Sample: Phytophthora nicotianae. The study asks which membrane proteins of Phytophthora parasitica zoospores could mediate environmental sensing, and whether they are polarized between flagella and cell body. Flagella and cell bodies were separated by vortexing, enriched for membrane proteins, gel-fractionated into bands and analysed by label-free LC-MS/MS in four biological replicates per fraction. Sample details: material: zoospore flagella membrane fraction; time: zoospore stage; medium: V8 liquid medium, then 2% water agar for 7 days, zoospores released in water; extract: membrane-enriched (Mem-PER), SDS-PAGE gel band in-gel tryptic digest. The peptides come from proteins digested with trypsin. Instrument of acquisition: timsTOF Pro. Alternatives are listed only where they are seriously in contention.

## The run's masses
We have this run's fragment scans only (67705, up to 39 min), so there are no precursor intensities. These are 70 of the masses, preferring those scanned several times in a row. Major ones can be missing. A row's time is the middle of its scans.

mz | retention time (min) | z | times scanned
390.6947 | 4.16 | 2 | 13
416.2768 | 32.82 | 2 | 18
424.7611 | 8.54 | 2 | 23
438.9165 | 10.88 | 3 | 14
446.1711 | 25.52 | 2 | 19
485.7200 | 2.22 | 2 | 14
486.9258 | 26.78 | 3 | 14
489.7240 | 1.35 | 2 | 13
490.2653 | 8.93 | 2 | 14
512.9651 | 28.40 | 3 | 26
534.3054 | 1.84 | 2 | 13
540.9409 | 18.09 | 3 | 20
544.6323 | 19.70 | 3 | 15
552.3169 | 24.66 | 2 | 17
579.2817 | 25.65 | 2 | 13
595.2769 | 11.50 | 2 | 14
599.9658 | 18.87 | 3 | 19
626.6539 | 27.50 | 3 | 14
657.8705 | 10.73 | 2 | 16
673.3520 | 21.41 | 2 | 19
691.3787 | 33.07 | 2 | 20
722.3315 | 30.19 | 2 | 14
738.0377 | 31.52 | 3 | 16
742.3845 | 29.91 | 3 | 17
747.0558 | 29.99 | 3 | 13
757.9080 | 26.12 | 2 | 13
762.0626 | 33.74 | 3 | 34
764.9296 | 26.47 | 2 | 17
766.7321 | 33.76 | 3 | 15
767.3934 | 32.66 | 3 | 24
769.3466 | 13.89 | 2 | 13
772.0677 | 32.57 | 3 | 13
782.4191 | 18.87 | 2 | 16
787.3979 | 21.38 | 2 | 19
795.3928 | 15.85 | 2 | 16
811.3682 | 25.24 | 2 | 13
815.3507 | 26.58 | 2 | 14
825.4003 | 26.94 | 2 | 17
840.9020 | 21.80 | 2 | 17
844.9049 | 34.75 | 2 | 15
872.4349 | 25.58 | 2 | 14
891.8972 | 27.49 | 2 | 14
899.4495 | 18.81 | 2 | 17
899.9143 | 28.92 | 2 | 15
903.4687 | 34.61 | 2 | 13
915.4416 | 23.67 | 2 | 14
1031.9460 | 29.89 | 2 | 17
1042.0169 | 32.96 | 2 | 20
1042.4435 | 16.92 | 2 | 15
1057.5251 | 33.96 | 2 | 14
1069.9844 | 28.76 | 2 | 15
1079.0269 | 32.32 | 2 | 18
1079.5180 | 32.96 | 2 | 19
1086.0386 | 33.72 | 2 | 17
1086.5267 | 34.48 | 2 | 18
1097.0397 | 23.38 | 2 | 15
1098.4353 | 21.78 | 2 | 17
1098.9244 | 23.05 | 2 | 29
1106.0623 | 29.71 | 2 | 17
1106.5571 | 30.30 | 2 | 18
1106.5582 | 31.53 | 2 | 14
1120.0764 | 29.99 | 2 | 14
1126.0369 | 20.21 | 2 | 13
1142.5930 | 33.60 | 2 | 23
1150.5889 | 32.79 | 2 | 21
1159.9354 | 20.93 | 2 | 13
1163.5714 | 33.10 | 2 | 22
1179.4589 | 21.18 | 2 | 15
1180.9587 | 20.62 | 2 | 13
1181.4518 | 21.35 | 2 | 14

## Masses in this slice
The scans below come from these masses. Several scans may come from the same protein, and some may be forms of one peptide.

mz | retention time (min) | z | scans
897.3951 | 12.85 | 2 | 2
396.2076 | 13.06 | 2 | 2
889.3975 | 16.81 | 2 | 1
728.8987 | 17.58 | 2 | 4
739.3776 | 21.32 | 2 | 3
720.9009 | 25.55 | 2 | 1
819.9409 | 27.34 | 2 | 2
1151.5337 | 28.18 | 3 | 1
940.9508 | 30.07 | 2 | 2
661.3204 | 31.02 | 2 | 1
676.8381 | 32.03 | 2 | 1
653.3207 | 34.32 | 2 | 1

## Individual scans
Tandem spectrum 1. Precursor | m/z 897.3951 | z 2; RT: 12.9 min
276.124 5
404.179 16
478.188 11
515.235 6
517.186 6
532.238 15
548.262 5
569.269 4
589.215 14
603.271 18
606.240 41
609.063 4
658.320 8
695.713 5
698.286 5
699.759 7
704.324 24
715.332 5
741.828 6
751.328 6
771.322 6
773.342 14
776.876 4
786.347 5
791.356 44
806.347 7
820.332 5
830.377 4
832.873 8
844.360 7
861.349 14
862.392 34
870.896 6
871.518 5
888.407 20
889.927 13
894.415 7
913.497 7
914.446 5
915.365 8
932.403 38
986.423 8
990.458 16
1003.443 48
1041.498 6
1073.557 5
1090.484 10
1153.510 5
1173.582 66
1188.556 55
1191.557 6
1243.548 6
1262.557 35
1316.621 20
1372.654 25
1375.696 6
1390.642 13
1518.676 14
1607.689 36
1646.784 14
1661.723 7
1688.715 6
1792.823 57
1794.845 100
Matched peaks: y12 = 1188.556, b10 = 1003.443, y7 = 791.356, b5 = 606.240, b9 = 932.403, b13 = 1262.557, y8 = 862.392, y6 = 704.324, y13 = 1316.621, parent-H2O(2+) = 888.407, y5 = 603.271, y10 = 990.458, y3 = 404.179, y4 = 532.238, b15 = 1518.676, y7-H2O = 773.342, b5-NH3 = 589.215, b4 = 478.188, b11 = 1090.484, b10-NH3 = 986.423, b9-NH3 = 915.365, y2 = 276.124
Best hit: QAMM(+15.99)QPTGAASTAQQQE
How sure: 60%
Next best: QAM(+15.99)MQPTGAASTAQQQE (prob. 40%)
The doubt is over which residue is modified.

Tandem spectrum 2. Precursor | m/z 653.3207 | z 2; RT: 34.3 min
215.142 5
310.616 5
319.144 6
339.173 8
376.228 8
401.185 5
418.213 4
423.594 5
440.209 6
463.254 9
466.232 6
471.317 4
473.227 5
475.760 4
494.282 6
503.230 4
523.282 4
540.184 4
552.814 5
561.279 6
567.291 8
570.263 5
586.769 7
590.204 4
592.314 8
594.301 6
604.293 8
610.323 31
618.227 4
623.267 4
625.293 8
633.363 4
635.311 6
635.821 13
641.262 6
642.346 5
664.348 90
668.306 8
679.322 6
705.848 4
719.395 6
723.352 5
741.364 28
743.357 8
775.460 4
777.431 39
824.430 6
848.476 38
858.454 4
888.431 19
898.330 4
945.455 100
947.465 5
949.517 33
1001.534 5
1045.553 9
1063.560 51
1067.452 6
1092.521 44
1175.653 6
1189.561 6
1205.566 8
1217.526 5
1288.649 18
Matched peaks: y9 = 945.455, y10 = 1092.521, y6 = 610.323, y7 = 741.364, y8 = 888.431, y5 = 463.254, y6-H2O = 592.314, internal-NFG = 319.144, b4-NH3 = 401.185, y9(2+) = 473.227, y7-H2O = 723.352, b4 = 418.213
Best hit: VNFGFMFSATGK
How sure: 99%
Likely co-fragmented peptide: EINTALPWFSK, 2+, precursor 653.35. Ions: b6 = 642.346, y5 = 664.348, y6 = 777.431, y7 = 848.476, y8 = 949.517, y9 = 1063.560

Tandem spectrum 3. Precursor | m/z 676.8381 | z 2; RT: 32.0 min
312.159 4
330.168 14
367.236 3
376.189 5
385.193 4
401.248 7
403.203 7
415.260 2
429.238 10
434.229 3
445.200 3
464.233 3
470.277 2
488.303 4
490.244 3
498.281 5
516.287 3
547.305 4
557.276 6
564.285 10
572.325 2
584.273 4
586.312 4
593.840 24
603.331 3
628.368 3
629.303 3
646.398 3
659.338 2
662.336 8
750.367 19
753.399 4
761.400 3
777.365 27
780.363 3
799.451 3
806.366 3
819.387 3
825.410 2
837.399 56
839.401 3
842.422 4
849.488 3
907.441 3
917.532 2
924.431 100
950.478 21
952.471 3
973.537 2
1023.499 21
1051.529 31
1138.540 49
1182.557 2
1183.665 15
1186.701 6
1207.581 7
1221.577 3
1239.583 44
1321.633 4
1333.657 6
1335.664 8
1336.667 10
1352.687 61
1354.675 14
Matched peaks: y8 = 924.431, y10 = 1138.540, y11 = 1239.583, y7 = 777.365, y9 = 1023.499, b3 = 330.168, b4 = 429.238, y6 = 662.336, y5 = 547.305, b3-H2O = 312.159, b7 = 806.366, y4 = 434.229, y11-H2O = 1221.577
Best hit: ITDVFDDLTDAK
How sure: 99%
Likely co-fragmented peptide: LGMTISWATNMK, 2+, precursor 676.84. Ions: b4 = 403.203, b5 = 516.287, y5 = 564.285, y6 = 750.367, y7 = 837.399, y8 = 950.478, y9 = 1051.529

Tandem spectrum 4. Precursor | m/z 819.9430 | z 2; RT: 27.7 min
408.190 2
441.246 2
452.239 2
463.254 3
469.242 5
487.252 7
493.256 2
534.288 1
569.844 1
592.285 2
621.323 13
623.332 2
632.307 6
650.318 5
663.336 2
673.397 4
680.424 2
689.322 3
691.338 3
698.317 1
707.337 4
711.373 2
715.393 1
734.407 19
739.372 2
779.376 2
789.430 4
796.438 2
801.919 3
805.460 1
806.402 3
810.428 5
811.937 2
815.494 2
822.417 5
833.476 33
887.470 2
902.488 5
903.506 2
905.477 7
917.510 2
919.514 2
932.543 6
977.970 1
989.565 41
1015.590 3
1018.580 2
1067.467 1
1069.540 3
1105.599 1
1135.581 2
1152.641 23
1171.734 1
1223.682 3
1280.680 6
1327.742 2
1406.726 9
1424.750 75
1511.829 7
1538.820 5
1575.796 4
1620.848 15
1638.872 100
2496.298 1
Matched peaks: parent = 1638.872, y15 = 1424.750, y10 = 989.565, y8 = 833.476, y11 = 1152.641, y7 = 734.407, y6 = 621.323, y15-H2O = 1406.726, b10 = 905.477, b6 = 487.252, y9 = 932.543, b7-H2O = 632.307, y13 = 1280.680, b7 = 650.318, b6-H2O = 469.242, b8 = 707.337, y4 = 463.254, b9 = 806.402, b8-H2O = 689.322, y12 = 1223.682, b10-H2O = 887.470, b12 = 1105.599, y5 = 534.288
Best hit: TIGSGAYGVVISATNTK
How sure: 99%

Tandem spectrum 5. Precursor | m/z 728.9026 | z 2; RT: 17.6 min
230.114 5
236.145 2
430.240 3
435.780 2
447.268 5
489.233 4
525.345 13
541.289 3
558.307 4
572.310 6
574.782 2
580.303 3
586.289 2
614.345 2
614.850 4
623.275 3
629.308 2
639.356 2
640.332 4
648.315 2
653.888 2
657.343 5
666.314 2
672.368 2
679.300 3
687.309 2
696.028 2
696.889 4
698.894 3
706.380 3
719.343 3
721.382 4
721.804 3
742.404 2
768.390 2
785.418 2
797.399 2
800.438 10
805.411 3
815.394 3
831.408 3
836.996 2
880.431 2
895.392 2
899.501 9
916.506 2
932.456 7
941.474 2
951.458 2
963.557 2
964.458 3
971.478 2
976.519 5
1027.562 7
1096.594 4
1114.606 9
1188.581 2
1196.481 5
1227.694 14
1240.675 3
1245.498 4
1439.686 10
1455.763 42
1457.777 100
Matched peaks: y11 = 1227.694, y5 = 525.345, y7 = 800.438, y8 = 899.501, y10 = 1114.606, b8 = 932.456, y9 = 1027.562, b2 = 230.114, b6-NH3 = 640.332, y10-H2O = 1096.594, b7 = 785.418, b6-H2O = 639.356, y11(2+) = 614.345, y6 = 672.368, b7-NH3 = 768.390
Best hit: TQISQVQM(+15.99)PPAIK
How sure: 99%

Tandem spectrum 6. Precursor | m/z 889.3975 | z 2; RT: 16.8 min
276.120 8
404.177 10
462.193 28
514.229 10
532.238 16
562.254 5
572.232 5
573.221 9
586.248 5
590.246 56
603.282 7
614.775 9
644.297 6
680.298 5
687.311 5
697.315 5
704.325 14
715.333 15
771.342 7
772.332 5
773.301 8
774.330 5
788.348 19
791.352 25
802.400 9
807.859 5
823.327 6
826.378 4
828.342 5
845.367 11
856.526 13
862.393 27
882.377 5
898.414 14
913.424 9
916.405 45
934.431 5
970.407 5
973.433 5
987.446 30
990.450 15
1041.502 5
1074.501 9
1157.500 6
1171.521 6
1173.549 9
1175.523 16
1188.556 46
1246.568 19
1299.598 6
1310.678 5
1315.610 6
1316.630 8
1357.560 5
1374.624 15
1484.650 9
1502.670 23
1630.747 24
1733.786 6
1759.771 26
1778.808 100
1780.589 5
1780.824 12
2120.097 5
Matched peaks: b5 = 590.246, y12 = 1188.556, b9 = 916.405, b10 = 987.446, b4 = 462.193, y8 = 862.393, y7 = 791.352, b16 = 1630.747, b15 = 1502.670, b13 = 1246.568, b7 = 788.348, y4 = 532.238, b12 = 1175.523, y10 = 990.450, b14 = 1374.624, y6 = 704.325, b8 = 845.367, y4-H2O = 514.229, y3 = 404.177, b5-NH3 = 573.221, b15-H2O = 1484.650, y2 = 276.120, y13 = 1316.630, y5 = 603.282, y12-NH3 = 1171.521, y13-NH3 = 1299.598, b12-H2O = 1157.500, b10-NH3 = 970.407, y5-NH3 = 586.248, a5 = 562.254, y7-NH3 = 774.330, b5-H2O = 572.232, b8-NH3 = 828.342, y10-NH3 = 973.433
Best hit: QAMMQPTGAASTAQQQE
How sure: 99%

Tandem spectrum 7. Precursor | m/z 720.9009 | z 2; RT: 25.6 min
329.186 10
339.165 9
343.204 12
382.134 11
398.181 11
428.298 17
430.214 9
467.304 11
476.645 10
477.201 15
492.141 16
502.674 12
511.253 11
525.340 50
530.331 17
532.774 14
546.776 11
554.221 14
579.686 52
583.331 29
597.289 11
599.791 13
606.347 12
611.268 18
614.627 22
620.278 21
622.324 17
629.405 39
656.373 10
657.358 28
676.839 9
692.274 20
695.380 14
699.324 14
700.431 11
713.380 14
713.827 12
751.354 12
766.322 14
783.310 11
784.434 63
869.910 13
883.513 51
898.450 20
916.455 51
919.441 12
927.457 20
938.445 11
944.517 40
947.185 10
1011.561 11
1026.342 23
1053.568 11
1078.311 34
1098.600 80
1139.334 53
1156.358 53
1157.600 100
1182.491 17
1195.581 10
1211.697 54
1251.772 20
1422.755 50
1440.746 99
Against scan 5, this peptide measures about 16.00 Da lighter. The peaks in common include that scan's y5. Moved by the same mass: that scan's b8 to 916.455, y6 to 656.373, y7 to 784.434, y8 to 883.513, y9 to 1011.561.
Matched peaks: y10 = 1098.600, y7 = 784.434, y11 = 1211.697, b8 = 916.455, y8 = 883.513, y5 = 525.340, b6 = 657.358, b8-H2O = 898.450, b3 = 343.204, y11(2+) = 606.347, y9 = 1011.561, y6 = 656.373
Best hit: TQISQVQMPPAIK
How sure: 99%

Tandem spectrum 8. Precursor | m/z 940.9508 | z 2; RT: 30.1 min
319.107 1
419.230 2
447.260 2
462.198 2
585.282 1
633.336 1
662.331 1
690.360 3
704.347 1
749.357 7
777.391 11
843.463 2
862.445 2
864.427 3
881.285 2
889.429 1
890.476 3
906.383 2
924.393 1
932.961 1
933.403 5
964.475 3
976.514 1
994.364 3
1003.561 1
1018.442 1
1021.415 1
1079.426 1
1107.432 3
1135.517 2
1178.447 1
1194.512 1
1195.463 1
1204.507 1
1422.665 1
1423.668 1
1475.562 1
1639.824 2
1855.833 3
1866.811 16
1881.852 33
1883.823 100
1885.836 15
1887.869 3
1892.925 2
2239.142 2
Matched peaks: no assignments
Best hit: unknown

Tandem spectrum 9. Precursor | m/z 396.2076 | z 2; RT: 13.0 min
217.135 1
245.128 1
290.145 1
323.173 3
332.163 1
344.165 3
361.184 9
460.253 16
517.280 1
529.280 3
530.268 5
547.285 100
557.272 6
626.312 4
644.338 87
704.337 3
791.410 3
Matched peaks: y5 = 547.285, y6 = 644.338, y4 = 460.253, y3 = 361.184, parent = 791.410, y5-H2O = 529.280, y2 = 290.145, b2 = 245.128, b3 = 332.163, a2 = 217.135
Best hit: FPSVADR
How sure: 99%

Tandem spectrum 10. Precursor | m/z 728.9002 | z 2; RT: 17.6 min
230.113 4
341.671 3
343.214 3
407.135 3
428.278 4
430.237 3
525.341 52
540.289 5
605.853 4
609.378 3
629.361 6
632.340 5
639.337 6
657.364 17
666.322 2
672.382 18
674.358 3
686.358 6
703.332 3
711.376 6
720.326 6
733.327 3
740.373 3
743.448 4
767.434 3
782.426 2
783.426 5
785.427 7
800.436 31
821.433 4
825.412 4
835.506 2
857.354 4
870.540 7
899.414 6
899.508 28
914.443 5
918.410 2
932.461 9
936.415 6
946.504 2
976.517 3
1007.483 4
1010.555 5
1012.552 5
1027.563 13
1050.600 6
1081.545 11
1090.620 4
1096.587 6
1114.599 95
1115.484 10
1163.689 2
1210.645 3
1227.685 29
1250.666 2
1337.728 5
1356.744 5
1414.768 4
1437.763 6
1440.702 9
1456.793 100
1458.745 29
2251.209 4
Same precursor as scan 5 and at about the same time. Recurring here: scan 5's b8, y5, y6, y7, y8, y9, y10 and y11.
Matched peaks: parent = 1456.793, y10 = 1114.599, y5 = 525.341, y7 = 800.436, y11 = 1227.685, y8 = 899.508, y6 = 672.382, b6 = 657.364, y9 = 1027.563, b8 = 932.461, b7 = 785.427, y10-CH4SO = 1050.600, y10-H2O = 1096.587, b6-H2O = 639.337, y12-H2O = 1337.728, b5-H2O = 540.289, y9-NH3 = 1010.555, b8-H2O = 914.443, y7-NH3 = 783.426, b2 = 230.113, y11-NH3 = 1210.645, b4 = 430.237, y11-CH4SO = 1163.689, y8-CH4SO = 835.506
Best hit: TQISQVQM(+15.99)PPAIK
How sure: 99%

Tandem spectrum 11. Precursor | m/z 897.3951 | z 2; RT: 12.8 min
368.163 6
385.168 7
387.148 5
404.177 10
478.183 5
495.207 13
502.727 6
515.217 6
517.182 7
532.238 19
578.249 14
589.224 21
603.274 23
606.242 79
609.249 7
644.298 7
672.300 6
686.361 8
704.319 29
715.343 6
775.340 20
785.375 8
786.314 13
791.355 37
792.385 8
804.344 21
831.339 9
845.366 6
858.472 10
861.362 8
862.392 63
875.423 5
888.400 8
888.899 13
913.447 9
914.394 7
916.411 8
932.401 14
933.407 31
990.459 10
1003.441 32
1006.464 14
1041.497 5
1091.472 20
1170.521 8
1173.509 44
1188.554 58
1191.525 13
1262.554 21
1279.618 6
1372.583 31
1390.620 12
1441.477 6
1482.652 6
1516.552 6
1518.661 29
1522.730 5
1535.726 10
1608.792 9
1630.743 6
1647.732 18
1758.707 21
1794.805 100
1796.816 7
Against scan 6, this peptide measures about 16.00 Da heavier. Recurring here: scan 6's y3, y4, y5, y6, y7, y8, y10 and y12. Shifted by that mass: scan 6's b4 to 478.183, b5 to 606.242, b7 to 804.344, b8 to 861.362, b9 to 932.401.
Matched peaks: b5 = 606.242, y8 = 862.392, y12 = 1188.554, b12-H2O = 1173.509, y7 = 791.355, b10 = 1003.441, b14-H2O = 1372.583, b15 = 1518.661, y6 = 704.319, y5 = 603.274, b7 = 804.344, b13 = 1262.554, y4 = 532.238, y16-H2O = 1647.732, b9 = 932.401, a5 = 578.249, parent-H2O(2+) isotope = 888.899, b7-H2O = 786.314, b12 = 1191.525, b14 = 1390.620, y3 = 404.177, y10 = 990.459, y9-NH3 = 916.411, parent-H2O(2+) = 888.400, b8 = 861.362, y12-H2O = 1170.521, b9-H2O = 914.394, y8-NH3 = 845.366, y4-NH3 = 515.217, b4 = 478.183, y3-NH3 = 387.148
Best hit: QAMM(+15.99)QPTGAASTAQQQE
How sure: 55%
Next best: QAM(+15.99)MQPTGAASTAQQQE (prob. 40%)
The doubt is over which residue is modified.

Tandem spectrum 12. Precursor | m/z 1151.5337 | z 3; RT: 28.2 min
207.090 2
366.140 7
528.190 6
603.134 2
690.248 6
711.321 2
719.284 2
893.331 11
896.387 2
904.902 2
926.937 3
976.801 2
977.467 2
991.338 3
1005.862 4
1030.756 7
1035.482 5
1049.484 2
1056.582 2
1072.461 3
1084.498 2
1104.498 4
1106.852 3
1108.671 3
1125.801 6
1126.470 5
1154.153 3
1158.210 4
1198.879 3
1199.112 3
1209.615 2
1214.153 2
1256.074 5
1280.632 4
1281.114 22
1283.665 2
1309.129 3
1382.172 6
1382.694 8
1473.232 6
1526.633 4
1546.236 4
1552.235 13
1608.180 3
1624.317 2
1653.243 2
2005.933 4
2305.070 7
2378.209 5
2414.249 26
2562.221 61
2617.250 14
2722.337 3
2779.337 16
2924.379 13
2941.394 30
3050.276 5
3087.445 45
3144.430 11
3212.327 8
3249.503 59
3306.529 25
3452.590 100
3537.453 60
Matched peaks: no assignments
Best hit: unknown

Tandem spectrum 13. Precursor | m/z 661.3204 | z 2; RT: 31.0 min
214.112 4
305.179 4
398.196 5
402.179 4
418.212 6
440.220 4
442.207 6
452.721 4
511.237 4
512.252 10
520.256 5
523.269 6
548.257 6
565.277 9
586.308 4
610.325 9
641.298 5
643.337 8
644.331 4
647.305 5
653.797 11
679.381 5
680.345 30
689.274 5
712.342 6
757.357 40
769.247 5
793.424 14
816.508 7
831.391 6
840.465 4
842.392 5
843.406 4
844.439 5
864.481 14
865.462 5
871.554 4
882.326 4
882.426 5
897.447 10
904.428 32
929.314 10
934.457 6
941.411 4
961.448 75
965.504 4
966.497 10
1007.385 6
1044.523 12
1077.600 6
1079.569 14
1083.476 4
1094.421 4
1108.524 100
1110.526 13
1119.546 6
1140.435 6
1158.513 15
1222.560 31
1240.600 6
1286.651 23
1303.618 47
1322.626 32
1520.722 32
Against scan 2, the neutral mass is about 16.00 Da heavier. The peaks in common include scan 2's b4 and y6. Shifted by that mass: scan 2's y7 to 757.357, y8 to 904.428, y9 to 961.448, y10 to 1108.524.
Matched peaks: y10 = 1108.524, y9 = 961.448, y7 = 757.357, y8 = 904.428, y11 = 1222.560, b11-NH3 = 1158.513, y10-CH4SO = 1044.523, y9-CH4SO = 897.447, y6 = 610.325, b5 = 565.277, b5-NH3 = 548.257, b4 = 418.212, y3 = 305.179, y8(2+) = 452.721
Best hit: VNFGFM(+15.99)FSATGK
How sure: 99%

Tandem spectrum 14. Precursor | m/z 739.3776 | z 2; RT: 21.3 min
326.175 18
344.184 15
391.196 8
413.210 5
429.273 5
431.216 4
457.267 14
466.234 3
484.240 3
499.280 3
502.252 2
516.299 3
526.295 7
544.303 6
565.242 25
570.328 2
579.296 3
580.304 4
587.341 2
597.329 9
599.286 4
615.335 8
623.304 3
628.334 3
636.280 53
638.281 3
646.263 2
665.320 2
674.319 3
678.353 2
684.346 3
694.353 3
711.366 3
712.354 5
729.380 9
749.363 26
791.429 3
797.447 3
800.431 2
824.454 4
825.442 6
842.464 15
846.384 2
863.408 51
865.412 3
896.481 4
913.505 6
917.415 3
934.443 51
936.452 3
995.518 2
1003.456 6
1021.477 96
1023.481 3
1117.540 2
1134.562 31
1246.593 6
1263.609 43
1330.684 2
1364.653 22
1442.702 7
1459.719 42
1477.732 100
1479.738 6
Matched peaks: no assignments
Best hit: no peptide assigned

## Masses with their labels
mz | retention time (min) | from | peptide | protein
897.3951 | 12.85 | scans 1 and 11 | QAMM(+15.99)QPTGAASTAQQQE (site uncertain) | Golgi apparatus membrane protein TVP15 (W2LL97)
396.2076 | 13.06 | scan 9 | FPSVADR | Golgi apparatus membrane protein TVP15 (W2LL97)
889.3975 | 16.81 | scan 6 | QAMMQPTGAASTAQQQE | Golgi apparatus membrane protein TVP15 (W2LL97)
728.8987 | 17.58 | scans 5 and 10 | TQISQVQM(+15.99)PPAIK | Golgi apparatus membrane protein TVP15 (W2LL97)
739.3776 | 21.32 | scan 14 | unknown | -
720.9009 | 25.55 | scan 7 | TQISQVQMPPAIK | Golgi apparatus membrane protein TVP15 (W2LL97)
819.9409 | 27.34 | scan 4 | TIGSGAYGVVISATNTK | Mitogen-activated protein kinase (W2LMW5)
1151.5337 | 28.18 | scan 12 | unknown | -
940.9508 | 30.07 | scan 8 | unknown | -
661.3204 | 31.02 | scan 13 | VNFGFM(+15.99)FSATGK | Golgi apparatus membrane protein TVP15 (W2LL97)
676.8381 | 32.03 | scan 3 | ITDVFDDLTDAK | a variant or close relative of Mitogen-activated protein kinase (W2LMW5)
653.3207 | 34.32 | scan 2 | VNFGFMFSATGK | Golgi apparatus membrane protein TVP15 (W2LL97)

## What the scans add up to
- Scans 1, 2, 5, 6, 7, 9, 10, 11 and 13: 4 peptides of Golgi apparatus membrane protein TVP15 (AM587_10016633, W2LL97). These scans cover residues 53-65, 137-143, 146-157 and 201-217 of its 254 residues.
- Scans 3 and 4: 2 peptides of Mitogen-activated protein kinase (L914_04264, W2LMW5) or of its close relatives.